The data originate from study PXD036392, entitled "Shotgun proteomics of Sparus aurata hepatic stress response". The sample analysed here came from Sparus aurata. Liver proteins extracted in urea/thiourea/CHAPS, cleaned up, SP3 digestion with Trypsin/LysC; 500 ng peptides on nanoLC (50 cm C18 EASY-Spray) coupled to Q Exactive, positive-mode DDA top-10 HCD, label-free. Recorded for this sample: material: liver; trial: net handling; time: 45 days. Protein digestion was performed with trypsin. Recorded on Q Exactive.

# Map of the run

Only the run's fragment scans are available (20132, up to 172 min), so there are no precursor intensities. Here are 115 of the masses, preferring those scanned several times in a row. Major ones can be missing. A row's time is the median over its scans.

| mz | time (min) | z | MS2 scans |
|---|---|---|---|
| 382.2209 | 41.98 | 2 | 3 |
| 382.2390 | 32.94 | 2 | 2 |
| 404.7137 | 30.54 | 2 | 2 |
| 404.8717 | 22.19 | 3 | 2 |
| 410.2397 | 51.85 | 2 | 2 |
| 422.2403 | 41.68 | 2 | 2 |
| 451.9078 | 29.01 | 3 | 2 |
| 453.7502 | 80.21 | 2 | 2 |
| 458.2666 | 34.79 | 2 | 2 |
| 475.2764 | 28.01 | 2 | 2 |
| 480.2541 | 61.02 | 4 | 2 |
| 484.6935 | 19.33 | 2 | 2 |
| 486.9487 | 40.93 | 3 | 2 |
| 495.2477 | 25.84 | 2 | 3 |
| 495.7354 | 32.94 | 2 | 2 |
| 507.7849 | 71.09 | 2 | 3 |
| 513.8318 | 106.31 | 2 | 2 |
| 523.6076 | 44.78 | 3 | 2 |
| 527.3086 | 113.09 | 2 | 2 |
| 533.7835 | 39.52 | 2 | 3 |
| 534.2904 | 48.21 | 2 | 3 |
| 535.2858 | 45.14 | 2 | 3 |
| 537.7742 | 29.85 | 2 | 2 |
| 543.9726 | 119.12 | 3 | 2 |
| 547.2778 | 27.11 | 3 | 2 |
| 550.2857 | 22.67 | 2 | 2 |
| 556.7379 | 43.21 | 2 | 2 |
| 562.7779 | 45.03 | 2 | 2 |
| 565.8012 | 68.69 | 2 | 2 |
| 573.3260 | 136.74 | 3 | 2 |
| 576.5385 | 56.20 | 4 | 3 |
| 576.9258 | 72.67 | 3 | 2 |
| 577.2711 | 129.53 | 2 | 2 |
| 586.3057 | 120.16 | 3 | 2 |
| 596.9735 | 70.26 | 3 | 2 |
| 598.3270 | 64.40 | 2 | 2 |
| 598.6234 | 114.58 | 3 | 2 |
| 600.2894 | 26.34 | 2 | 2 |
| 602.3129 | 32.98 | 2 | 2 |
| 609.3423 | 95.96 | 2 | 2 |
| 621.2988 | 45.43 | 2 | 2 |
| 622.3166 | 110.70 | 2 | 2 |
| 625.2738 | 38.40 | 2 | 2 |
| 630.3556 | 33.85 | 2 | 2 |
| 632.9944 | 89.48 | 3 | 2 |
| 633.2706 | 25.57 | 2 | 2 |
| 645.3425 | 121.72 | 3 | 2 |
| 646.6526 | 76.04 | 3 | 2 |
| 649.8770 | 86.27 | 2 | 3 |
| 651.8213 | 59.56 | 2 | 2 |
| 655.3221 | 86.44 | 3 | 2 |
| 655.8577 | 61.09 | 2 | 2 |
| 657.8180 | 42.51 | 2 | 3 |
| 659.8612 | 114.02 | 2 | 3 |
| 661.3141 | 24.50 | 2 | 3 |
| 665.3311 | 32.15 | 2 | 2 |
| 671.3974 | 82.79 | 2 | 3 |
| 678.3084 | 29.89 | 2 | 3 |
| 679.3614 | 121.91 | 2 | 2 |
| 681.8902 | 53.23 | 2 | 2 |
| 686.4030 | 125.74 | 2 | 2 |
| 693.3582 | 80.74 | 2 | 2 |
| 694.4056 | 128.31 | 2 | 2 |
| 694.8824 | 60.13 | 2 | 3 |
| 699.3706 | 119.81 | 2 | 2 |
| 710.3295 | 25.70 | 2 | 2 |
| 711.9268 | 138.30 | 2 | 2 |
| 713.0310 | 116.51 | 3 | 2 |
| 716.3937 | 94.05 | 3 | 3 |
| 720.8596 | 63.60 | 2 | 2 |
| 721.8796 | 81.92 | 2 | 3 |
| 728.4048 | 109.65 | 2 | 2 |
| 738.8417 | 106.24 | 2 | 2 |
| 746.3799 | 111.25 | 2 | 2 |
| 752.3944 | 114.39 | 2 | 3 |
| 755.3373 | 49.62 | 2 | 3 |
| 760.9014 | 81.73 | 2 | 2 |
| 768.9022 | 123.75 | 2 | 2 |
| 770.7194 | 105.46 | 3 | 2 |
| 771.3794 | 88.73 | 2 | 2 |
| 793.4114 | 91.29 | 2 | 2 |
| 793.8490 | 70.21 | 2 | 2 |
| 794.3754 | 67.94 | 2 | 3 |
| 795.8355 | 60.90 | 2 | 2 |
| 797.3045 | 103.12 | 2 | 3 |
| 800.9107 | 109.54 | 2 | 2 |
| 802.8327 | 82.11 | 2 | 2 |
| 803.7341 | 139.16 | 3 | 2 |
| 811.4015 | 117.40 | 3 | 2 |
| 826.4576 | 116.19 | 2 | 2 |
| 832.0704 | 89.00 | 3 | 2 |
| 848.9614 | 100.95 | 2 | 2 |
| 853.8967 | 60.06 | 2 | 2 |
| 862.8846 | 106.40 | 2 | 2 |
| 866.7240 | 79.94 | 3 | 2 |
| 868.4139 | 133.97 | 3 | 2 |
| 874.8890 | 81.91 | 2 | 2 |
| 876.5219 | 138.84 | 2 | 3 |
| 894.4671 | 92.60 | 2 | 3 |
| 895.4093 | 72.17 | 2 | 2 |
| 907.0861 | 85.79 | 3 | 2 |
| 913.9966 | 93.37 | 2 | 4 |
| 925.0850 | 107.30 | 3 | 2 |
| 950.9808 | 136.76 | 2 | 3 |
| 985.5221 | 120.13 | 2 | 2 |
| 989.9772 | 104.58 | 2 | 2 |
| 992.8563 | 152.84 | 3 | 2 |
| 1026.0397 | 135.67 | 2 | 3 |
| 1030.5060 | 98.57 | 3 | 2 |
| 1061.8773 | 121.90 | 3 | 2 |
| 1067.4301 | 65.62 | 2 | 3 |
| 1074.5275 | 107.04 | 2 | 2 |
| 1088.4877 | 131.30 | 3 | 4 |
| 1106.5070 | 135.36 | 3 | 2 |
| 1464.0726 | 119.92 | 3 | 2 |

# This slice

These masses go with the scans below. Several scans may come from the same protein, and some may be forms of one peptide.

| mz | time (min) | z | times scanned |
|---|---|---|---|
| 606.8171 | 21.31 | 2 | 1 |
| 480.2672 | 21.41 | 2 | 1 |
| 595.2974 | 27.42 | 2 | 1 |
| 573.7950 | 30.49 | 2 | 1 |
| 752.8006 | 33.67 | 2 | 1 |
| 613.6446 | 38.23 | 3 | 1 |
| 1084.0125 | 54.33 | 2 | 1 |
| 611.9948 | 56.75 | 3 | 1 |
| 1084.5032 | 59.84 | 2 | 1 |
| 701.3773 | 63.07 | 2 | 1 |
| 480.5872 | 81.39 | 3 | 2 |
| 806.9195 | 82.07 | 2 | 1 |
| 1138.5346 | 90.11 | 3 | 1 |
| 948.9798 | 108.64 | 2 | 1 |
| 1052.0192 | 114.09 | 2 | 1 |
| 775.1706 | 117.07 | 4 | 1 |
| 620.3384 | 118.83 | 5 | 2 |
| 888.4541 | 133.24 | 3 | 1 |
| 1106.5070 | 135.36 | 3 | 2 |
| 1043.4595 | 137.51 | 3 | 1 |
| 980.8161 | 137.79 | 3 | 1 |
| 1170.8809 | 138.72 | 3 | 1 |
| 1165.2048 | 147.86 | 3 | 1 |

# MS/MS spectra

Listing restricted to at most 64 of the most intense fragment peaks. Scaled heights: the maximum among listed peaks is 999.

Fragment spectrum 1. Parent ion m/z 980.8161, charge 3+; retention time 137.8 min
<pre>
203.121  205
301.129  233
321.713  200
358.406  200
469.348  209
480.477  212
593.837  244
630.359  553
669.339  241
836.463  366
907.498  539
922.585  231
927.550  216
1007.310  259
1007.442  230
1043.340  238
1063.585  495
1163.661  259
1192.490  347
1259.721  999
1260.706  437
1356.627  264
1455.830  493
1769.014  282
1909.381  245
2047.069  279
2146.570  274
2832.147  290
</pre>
Identified fragments:
mz,ion
836.463,y8
907.498,y9
1063.585,y11
1259.721,y13
630.359,y13²⁺
1455.830,y15
203.121,a2
Candidate sequences:
#1 VMGAC[Carbamidomethyl]C[Carbamidomethyl]ENVIGYMPVPVGVAGPLHLDGK - 60%

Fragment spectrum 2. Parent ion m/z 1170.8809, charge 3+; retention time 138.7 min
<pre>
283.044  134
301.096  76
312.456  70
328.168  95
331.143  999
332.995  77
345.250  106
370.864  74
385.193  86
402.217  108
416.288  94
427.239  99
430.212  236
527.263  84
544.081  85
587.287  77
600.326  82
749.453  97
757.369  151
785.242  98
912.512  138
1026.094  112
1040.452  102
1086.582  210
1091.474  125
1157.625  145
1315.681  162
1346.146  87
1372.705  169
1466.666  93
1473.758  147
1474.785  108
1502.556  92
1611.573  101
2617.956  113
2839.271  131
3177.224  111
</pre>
Identified fragments:
mz,ion
345.250,y3
416.288,y4
749.453,y7
912.512,y8
1086.582,y10
1157.625,y11
1315.681,y13
1372.705,y14
1473.758,y15
331.143,b3
430.212,b4
527.263,b5
757.369,b7
402.217,a4
328.168,int PVM
427.239,int VPVM
Candidate sequences:
#1 C[Carbamidomethyl]GLVPVMVEQYDEAQC[Carbamidomethyl]GTTGGTASSYYAVAVVK - 90%

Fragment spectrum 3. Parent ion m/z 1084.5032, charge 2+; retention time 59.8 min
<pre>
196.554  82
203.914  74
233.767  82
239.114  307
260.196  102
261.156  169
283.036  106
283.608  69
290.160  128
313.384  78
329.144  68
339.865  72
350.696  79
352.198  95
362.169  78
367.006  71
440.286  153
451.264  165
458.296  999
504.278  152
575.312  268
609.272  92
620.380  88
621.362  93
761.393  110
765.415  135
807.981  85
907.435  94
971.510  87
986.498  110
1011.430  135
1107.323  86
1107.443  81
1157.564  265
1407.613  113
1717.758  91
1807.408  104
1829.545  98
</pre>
Identified fragments:
mz,ion
261.156,y2
504.278,y5
575.312,y6
761.393,y7
986.498,y10
1157.564,y12
1717.758,y17
239.114,b2
352.198,b3
451.264,b4
1011.430,b9
1407.613,b14
Candidate sequences:
#1 HTIVDENSN[Deamidated]GNGPAWASGVNK - 85%

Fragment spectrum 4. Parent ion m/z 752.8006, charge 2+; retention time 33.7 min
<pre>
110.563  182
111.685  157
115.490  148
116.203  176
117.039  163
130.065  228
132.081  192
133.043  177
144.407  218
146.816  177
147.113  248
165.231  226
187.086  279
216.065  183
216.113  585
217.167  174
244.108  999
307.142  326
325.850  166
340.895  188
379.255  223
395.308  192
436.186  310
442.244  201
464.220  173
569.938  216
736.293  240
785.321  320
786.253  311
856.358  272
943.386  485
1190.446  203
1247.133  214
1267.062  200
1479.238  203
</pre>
Identified fragments:
mz,ion
147.113,y1
307.142,y2
785.321,y6
856.358,y7
943.386,y8
1190.446,y10
244.108,b2
216.113,a2
133.043,Imm-C(cam)
Candidate sequences:
#1 GWASC[Carbamidomethyl]SASNNYC[Carbamidomethyl]K - 99%

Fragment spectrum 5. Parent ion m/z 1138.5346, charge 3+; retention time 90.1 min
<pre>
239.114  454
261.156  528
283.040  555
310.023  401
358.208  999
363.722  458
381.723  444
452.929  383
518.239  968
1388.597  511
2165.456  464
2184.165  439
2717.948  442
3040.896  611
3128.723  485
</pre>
Identified fragments:
mz,ion
261.156,y2
358.208,y3
518.239,y4
239.114,b2
1388.597,b14-H2O
Candidate sequences:
#1 HTIVDENSNGNGPAWASGVNKDDYQLIC[Carbamidomethyl]PNK - 60%

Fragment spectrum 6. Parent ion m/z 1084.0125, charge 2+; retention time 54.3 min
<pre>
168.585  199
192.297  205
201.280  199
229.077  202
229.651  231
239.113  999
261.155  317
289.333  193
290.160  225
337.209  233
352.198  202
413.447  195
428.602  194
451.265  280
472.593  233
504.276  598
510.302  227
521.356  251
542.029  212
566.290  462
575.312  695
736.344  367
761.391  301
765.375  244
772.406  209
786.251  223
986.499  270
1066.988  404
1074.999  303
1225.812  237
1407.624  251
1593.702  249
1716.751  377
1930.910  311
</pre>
Against scan 3, the neutral mass is about 0.98 Da lighter. The peaks in common include scan 3's b2, b3, b4, y2, y5, y6, y7 and y10. Moved by the same mass: that scan's y17 to 1716.751.
Identified fragments:
mz,ion
261.155,y2
504.276,y5
575.312,y6
761.391,y7
986.499,y10
1716.751,y17
239.113,b2
352.198,b3
451.265,b4
566.290,b5
1074.999,precursor-H2O²⁺
Candidate sequences:
#1 HTIVDENSNGNGPAWASGVNK - 90%

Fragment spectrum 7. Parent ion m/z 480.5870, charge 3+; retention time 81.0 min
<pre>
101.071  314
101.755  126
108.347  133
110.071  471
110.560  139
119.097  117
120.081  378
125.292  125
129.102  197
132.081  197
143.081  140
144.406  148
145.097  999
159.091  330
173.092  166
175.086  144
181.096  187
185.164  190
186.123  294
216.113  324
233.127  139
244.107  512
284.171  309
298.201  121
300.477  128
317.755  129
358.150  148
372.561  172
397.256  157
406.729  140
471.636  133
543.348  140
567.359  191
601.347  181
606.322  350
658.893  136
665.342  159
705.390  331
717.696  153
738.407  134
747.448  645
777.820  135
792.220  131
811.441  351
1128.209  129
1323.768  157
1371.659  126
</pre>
Identified fragments:
mz,ion
284.171,y2
397.256,y3
567.359,y5
811.441,y7
173.092,b2
129.102,y1-H2O
747.448,y7-CH4SO
145.097,a2
358.150,int GWN
665.342,int PM[Oxidation]GLIH
110.071,Imm-H
159.091,Imm-W
Candidate sequences:
#1 TAGWNVPM[Oxidation]GLIHK - 90%

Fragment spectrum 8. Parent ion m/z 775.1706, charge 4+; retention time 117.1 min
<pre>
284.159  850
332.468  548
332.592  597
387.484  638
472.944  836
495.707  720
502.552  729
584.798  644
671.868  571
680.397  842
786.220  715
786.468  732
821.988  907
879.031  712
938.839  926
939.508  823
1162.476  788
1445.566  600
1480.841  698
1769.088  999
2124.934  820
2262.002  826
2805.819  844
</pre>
Identified fragments:
mz,ion
680.397,y12²⁺
786.468,y14²⁺
821.988,y15²⁺
938.839,y25³⁺
284.159,b3
Candidate sequences:
#1 SPVPVSDYLSC[Carbamidomethyl]HLALVPAHAIVTRPEIR - 60%

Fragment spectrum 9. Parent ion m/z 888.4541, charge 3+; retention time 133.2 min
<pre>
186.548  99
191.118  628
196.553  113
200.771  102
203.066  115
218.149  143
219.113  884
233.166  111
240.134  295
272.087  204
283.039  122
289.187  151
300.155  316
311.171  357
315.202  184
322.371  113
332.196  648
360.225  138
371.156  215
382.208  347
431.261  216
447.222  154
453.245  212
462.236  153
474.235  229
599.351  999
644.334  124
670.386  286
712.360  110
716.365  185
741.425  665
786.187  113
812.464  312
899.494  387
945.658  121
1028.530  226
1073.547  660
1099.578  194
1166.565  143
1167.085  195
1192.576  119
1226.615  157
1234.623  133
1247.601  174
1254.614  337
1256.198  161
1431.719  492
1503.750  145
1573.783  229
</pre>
Identified fragments: none
Candidate sequences: unidentified

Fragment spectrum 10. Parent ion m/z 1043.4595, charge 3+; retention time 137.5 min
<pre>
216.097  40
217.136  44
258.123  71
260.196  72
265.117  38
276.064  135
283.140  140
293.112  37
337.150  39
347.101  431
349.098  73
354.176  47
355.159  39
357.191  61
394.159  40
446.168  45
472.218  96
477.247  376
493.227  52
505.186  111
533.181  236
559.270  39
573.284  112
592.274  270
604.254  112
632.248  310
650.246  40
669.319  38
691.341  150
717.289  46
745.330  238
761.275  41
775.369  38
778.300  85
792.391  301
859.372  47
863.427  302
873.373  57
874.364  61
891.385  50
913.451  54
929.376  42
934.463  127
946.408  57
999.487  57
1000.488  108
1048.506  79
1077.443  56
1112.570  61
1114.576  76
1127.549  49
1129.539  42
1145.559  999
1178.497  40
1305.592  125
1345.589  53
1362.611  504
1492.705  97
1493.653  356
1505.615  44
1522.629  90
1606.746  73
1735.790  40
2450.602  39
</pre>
Identified fragments:
mz,ion
260.196,y2
477.247,y4
592.274,y5
691.341,y6
792.391,y7
863.427,y8
934.463,y9
1048.506,y10
1145.559,y11
573.284,y11²⁺
1305.592,y12
1362.611,y13
1493.653,y14
1606.746,y15
276.064,b2
347.101,b3
533.181,b4
632.248,b5
745.330,b6
859.372,b7
946.408,b8
1077.443,b9
1178.497,b10
1522.629,b14
775.369,y7-NH3
1127.549,y11-H2O
1345.589,y13-NH3
929.376,b8-NH3
505.186,a4
604.254,a5
216.097,int SGA
258.123,int AW
283.140,int PNA
349.098,int MGC[Carbamidomethyl]
354.176,int PNAA
357.191,int AWV
446.168,int DGC[Carbamidomethyl]L
472.218,int DAWV
Candidate sequences:
#1 C[Carbamidomethyl]DAWVINSMTESGAIMGC[Carbamidomethyl]PNAATVDGC[Carbamidomethyl]LK - 99%

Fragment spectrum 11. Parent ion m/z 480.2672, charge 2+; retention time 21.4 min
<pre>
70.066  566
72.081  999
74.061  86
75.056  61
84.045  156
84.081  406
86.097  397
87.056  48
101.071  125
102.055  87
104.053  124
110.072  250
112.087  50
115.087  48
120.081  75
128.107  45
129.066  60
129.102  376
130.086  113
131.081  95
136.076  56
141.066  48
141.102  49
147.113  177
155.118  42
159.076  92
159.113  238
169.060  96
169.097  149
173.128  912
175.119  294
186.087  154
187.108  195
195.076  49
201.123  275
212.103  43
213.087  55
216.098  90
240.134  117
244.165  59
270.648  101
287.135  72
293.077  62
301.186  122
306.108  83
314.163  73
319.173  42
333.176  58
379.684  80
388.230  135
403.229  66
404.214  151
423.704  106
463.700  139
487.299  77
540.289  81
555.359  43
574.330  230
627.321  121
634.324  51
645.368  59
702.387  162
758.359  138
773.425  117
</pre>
Identified fragments:
mz,ion
175.119,y1
388.230,y3
487.299,y4
574.330,y5
645.368,y6
702.387,y7
773.425,y8
187.108,b2
169.097,b2-H2O
240.134,b3-H2O
159.113,a2
216.098,int SAG
287.135,int SAGA
72.081,Imm-V
87.056,Imm-N
112.087,Imm-R-NH3
Candidate sequences:
#1 VSAGASVVNR - 99%
Probable second peptide in the scan: TVMSHLDR, charge 2, m/z 479.74; its peaks: b2 201.123, y3 403.229, y4 540.289, y5 627.321, y6 758.359

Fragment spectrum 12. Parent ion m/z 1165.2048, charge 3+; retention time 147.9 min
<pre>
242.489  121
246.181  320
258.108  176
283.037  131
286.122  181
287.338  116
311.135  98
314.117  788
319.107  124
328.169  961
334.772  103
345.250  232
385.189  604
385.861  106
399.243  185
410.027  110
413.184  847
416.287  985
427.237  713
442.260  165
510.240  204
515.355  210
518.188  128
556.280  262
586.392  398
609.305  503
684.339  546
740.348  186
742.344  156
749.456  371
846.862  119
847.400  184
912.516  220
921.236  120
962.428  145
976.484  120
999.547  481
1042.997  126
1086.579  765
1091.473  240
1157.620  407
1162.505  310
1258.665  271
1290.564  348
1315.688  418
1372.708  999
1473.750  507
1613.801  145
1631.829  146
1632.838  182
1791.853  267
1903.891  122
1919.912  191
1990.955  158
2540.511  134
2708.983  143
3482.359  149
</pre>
Relative to scan 2, the neutral mass is about 17.03 Da lighter. Recurring here: that scan's y4, y7, y8, y10, y11, y13, y14 and y15. Moved by the same mass: that scan's b3 to 314.117, b4 to 413.184, b5 to 510.240, b7 to 740.348.
Identified fragments:
mz,ion
246.181,y2
345.250,y3
416.287,y4
515.355,y5
586.392,y6
749.456,y7
912.516,y8
999.547,y9
1086.579,y10
1157.620,y11
1258.665,y12
1315.688,y13
1372.708,y14
1473.750,y15
1631.829,y17
1791.853,y18
1919.912,y19
1990.955,y20
314.117,b3
413.184,b4
510.240,b5
609.305,b6
740.348,b7
1613.801,y17-H2O
286.122,a3
385.189,a4
258.108,int EQ
319.107,int C[Carbamidomethyl]GT
328.169,int PVM
427.237,int VPVM
556.280,int PVMVE
684.339,int PVMVEQ
1632.838,y17 13C
Candidate sequences:
#1 C[Pyro-carbamidomethyl]GLVPVMVEQYDEAQC[Carbamidomethyl]GTTGGTASSYYAVAVVK - 70%

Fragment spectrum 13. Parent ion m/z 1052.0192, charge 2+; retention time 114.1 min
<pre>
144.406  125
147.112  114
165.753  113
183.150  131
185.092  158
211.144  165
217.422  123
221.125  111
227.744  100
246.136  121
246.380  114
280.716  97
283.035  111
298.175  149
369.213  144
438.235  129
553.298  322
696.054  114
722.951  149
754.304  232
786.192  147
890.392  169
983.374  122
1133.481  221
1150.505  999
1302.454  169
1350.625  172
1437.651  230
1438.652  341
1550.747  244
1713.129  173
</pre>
Identified fragments:
mz,ion
147.112,y1
890.392,y7
1150.505,y9
1350.625,y11
1437.651,y12
1550.747,y13
211.144,b2
298.175,b3
553.298,b6
1133.481,y9-NH3
183.150,a2
185.092,int PS
369.213,int PSAL
754.304,int PYTNYD
1438.652,y12 13C
Candidate sequences:
#1 LPSPSALSSLPYTNYDYSK - 90%

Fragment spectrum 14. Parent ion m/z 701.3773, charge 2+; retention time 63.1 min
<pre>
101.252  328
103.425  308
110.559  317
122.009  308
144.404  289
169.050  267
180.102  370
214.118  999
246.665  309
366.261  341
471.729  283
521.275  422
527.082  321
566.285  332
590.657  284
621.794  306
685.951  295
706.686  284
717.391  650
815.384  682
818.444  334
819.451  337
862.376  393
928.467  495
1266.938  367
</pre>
Identified fragments:
mz,ion
521.275,y4
717.391,y6
818.444,y7
214.118,b2
566.285,b5-H2O
819.451,y7 13C
Candidate sequences:
#1 VNLQETPVTC[Carbamidomethyl]IK - 90%

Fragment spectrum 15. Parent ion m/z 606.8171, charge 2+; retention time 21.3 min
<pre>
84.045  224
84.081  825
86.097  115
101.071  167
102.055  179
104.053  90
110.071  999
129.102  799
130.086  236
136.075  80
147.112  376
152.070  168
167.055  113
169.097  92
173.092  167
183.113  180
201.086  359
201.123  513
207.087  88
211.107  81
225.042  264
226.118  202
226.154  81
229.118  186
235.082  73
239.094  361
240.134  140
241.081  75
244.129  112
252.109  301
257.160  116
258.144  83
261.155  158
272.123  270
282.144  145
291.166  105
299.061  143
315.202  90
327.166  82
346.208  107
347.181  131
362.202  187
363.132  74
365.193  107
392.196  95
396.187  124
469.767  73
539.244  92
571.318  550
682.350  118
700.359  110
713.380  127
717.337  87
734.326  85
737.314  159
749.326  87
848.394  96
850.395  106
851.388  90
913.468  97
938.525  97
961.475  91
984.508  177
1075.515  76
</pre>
Identified fragments:
mz,ion
147.112,y1
346.208,y3
571.318,y5
700.359,y6
913.468,y9
984.508,y10
229.118,b2
129.102,y1-H2O
130.086,y1-NH3
257.160,y2-H2O
258.144,y2-NH3
682.350,y6-H2O
211.107,b2-H2O
282.144,b3-H2O
396.187,b5-H2O
850.395,b9-NH3
102.055,a1
201.123,a2
84.045,Imm-E-H2O
84.081,Imm-K-NH3
101.071,Imm-Q
Candidate sequences:
#1 EVAGGVEPQAQK - 99%
Probable second peptide in the scan: HNLVEEEAGSK, charge 2, m/z 606.80; its peaks: b2 252.109, y3 291.166, y4 362.202, b3 365.193, y7 749.326, y8 848.394, b7 851.388, y9 961.475

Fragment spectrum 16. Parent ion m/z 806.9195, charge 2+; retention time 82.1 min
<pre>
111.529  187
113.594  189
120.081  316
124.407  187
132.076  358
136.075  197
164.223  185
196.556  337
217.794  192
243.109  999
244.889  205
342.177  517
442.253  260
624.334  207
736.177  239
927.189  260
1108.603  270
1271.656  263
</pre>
Identified fragments:
mz,ion
1108.603,y10
1271.656,y11
243.109,b2
342.177,b3
136.075,Imm-Y
Candidate sequences:
#1 NQVYLSYNNVSALK - 60%

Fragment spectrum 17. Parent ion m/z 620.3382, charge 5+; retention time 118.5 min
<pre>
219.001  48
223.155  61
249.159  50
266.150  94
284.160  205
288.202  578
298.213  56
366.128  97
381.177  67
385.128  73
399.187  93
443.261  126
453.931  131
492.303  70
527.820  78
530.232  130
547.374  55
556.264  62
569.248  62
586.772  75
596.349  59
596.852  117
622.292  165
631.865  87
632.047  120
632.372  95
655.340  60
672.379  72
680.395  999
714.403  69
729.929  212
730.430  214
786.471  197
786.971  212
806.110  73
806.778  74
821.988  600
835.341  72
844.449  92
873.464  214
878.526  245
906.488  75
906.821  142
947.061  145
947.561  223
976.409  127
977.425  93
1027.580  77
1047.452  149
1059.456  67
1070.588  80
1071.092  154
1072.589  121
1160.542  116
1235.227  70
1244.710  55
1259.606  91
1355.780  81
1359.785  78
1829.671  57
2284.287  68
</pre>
Identified fragments:
mz,ion
288.202,y2
492.303,y8²⁺
527.820,y9²⁺
596.349,y10²⁺
631.865,y11²⁺
1359.785,y12
680.395,y12²⁺
453.931,y12³⁺
729.929,y13²⁺
786.471,y14²⁺
821.988,y15²⁺
878.526,y16²⁺
947.061,y17²⁺
1070.588,y19²⁺
806.110,y21³⁺
844.449,y22³⁺
873.464,y23³⁺
906.488,y24³⁺
284.160,b3
1244.710,y11-H2O
266.150,b3-H2O
298.213,int LAL
366.128,int SDY
385.128,int SC[Carbamidomethyl]H
399.187,int PVSD
632.372,y11²⁺ 13C
730.430,y13²⁺ 13C
786.971,y14²⁺ 13C
906.821,y24³⁺ 13C
947.561,y17²⁺ 13C
1071.092,y19²⁺ 13C
Candidate sequences:
#1 SPVPVSDYLSC[Carbamidomethyl]HLALVPAHAIVTRPEIR - 99%

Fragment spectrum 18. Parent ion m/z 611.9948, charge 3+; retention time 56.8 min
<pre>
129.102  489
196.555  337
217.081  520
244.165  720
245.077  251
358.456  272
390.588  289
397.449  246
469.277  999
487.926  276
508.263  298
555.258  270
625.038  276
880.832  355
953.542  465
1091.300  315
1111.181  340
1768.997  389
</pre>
Identified fragments:
mz,ion
244.165,y2
469.277,y4
245.077,b2
129.102,y1-H2O
217.081,a2
Candidate sequences:
#1 DEVIRPLSAPATDPQPK - 60%

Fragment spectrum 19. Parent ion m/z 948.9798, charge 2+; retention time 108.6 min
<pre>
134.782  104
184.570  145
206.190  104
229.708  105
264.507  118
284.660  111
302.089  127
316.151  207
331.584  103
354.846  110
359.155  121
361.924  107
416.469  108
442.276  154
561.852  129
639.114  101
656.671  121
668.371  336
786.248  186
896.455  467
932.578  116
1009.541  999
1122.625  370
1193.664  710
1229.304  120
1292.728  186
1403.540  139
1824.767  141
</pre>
Identified fragments:
mz,ion
442.276,y4
668.371,y6
896.455,y8
1009.541,y9
1122.625,y10
1193.664,y11
1292.728,y12
316.151,b3
Candidate sequences:
#1 SLDEC[Carbamidomethyl]VAILNNPELGPR - 99%

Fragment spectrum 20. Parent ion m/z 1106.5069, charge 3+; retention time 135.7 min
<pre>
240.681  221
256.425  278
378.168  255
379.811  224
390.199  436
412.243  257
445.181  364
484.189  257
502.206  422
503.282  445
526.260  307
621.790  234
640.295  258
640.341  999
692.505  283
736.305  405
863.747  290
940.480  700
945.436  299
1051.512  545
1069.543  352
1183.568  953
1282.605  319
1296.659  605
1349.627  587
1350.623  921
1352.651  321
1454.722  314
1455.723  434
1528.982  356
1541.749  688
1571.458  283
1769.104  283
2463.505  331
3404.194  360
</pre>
Identified fragments:
mz,ion
390.199,y3
503.282,y4
640.341,y5
940.480,y8
1183.568,y10
1296.659,y11
1454.722,y13
1541.749,y14
1051.512,y20²⁺
1282.605,y26²⁺
526.260,y9-NH3²⁺
445.181,b6-H2O
736.305,b9-H2O
1455.723,y13 13C
Candidate sequences:
#1 SGFGGGSGFGGGSGFGGGFELSSALDQSNVHLNEK - 90%

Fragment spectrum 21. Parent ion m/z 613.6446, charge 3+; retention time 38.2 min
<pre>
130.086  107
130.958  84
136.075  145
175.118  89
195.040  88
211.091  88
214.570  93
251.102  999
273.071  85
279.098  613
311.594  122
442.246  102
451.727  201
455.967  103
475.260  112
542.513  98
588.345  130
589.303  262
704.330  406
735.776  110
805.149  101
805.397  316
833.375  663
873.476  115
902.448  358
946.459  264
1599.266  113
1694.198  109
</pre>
Identified fragments:
mz,ion
175.118,y1
475.260,y4
588.345,y5
805.397,y7
902.448,y8
451.727,y8²⁺
Candidate sequences:
#1 TPHSQTTLAPGC[Carbamidomethyl]LAQTR - 90%

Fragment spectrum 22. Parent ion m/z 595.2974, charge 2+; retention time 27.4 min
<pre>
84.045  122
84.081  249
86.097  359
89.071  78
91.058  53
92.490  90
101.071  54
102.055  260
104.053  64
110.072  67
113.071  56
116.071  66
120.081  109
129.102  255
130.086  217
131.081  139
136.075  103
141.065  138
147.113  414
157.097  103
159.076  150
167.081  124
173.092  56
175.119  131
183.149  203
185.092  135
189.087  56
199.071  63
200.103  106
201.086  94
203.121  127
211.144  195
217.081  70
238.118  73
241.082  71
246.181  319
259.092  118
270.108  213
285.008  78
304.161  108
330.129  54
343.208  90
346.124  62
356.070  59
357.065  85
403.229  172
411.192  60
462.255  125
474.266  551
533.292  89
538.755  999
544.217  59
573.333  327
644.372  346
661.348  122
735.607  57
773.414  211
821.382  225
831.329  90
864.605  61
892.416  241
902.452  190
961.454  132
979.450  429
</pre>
Identified fragments:
mz,ion
147.113,y1
246.181,y2
462.255,y4
533.292,y5
661.348,y6
821.382,y7
411.192,y7²⁺
892.416,y8
979.450,y9
538.755,y10²⁺
211.144,b2
129.102,y1-H2O
130.086,y1-NH3
183.149,a2
544.217,int PSAC[Carbamidomethyl]Q
84.045,Imm-E-H2O
84.081,Imm-K-NH3
86.097,Imm-L/I
101.071,Imm-Q
102.055,Imm-E
Candidate sequences:
#1 LPSAC[Carbamidomethyl]QASEVK - 99%

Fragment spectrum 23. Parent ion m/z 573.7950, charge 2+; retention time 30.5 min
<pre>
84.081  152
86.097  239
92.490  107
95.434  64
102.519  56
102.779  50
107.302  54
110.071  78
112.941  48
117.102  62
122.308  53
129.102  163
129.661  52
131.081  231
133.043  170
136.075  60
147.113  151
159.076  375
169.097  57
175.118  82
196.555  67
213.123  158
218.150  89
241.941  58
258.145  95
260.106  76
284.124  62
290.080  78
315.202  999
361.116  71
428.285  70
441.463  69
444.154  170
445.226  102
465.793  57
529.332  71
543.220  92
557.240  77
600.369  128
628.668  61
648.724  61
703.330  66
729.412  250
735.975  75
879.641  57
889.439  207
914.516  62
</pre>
Identified fragments:
mz,ion
147.113,y1
218.150,y2
315.202,y3
428.285,y4
529.332,y5
600.369,y6
729.412,y7
889.439,y8
445.226,y8²⁺
159.076,b2
258.145,b3
129.102,y1-H2O
131.081,a2
169.097,int PA
260.106,int VC[Carbamidomethyl]
290.080,int C[Carbamidomethyl]E
361.116,int C[Carbamidomethyl]EA
84.081,Imm-K-NH3
86.097,Imm-L/I
133.043,Imm-C(cam)
Candidate sequences:
#1 SAVC[Carbamidomethyl]EATIPAK - 99%

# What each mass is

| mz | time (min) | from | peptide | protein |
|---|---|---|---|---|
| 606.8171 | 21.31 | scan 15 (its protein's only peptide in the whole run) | EVAGGVEPQAQK | SLC38A10 (rests on one peptide) |
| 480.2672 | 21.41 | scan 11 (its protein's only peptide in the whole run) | VSAGASVVNR | PSMB9 (rests on one peptide) |
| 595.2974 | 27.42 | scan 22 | LPSAC[Carbamidomethyl]QASEVK | HMGCR |
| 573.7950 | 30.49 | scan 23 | SAVC[Carbamidomethyl]EATIPAK | HMGCR |
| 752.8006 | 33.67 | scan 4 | GWASC[Carbamidomethyl]SASNNYC[Carbamidomethyl]K | Phospholipase A2 (A0A671X8K3) |
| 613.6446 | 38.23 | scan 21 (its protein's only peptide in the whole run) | TPHSQTTLAPGC[Carbamidomethyl]LAQTR | SCFD2 (rests on one peptide) |
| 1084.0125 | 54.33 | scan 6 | HTIVDENSNGNGPAWASGVNK | Serotransferrin (F2YLA1) |
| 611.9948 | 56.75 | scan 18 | DEVIRPLSAPATDPQPK (uncertain) | HMGCR, if the peptide is right |
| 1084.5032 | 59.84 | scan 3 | HTIVDENSN[Deamidated]GNGPAWASGVNK | Serotransferrin (F2YLA1) |
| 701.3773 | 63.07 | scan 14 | VNLQETPVTC[Carbamidomethyl]IK | HMGCR |
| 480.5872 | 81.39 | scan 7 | TAGWNVPM[Oxidation]GLIHK | Serotransferrin (F2YLA1) |
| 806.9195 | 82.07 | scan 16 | NQVYLSYNNVSALK (uncertain) | ACOT11, if the peptide is right |
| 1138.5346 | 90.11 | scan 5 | HTIVDENSNGNGPAWASGVNKDDYQLIC[Carbamidomethyl]PNK (uncertain) | Serotransferrin (F2YLA1), if the peptide is right |
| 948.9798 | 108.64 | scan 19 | SLDEC[Carbamidomethyl]VAILNNPELGPR | HMGCR |
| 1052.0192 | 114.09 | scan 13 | LPSPSALSSLPYTNYDYSK | HMGCR |
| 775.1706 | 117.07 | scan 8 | SPVPVSDYLSC[Carbamidomethyl]HLALVPAHAIVTRPEIR (uncertain) | Serotransferrin (F2YLA1), if the peptide is right |
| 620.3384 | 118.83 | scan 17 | SPVPVSDYLSC[Carbamidomethyl]HLALVPAHAIVTRPEIR | Serotransferrin (F2YLA1) |
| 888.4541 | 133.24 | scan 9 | unlabelled | - |
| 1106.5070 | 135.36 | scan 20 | SGFGGGSGFGGGSGFGGGFELSSALDQSNVHLNEK | krt94 (or a close relative) |
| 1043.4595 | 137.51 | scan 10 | C[Carbamidomethyl]DAWVINSMTESGAIMGC[Carbamidomethyl]PNAATVDGC[Carbamidomethyl]LK | Serotransferrin (F2YLA1) |
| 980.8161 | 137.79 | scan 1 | VMGAC[Carbamidomethyl]C[Carbamidomethyl]ENVIGYMPVPVGVAGPLHLDGK (uncertain) | HMGCR, if the peptide is right |
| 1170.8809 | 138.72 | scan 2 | C[Carbamidomethyl]GLVPVMVEQYDEAQC[Carbamidomethyl]GTTGGTASSYYAVAVVK | Serotransferrin (F2YLA1) |
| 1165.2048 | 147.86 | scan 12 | C[Pyro-carbamidomethyl]GLVPVMVEQYDEAQC[Carbamidomethyl]GTTGGTASSYYAVAVVK (uncertain) | Serotransferrin (F2YLA1), if the peptide is right |

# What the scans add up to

- Scans 2, 3, 6, 7, 10 and 17: 5 peptides of Serotransferrin (Tf, F2YLA1). These scans cover residues 353-381, 404-436, 459-471, 543-563 and 574-601 of its 691 residues. Scans 5, 8 and 12 may belong here too.
- Scans 13, 14, 19, 22 and 23: 5 peptides of 3-hydroxy-3-methylglutaryl coenzyme A reductase (HMGCR, A0A671VK85). These scans cover residues 443-459, 502-520, 595-605, 704-714 and 873-884 of its 887 residues. Scans 1 and 18 may belong here too.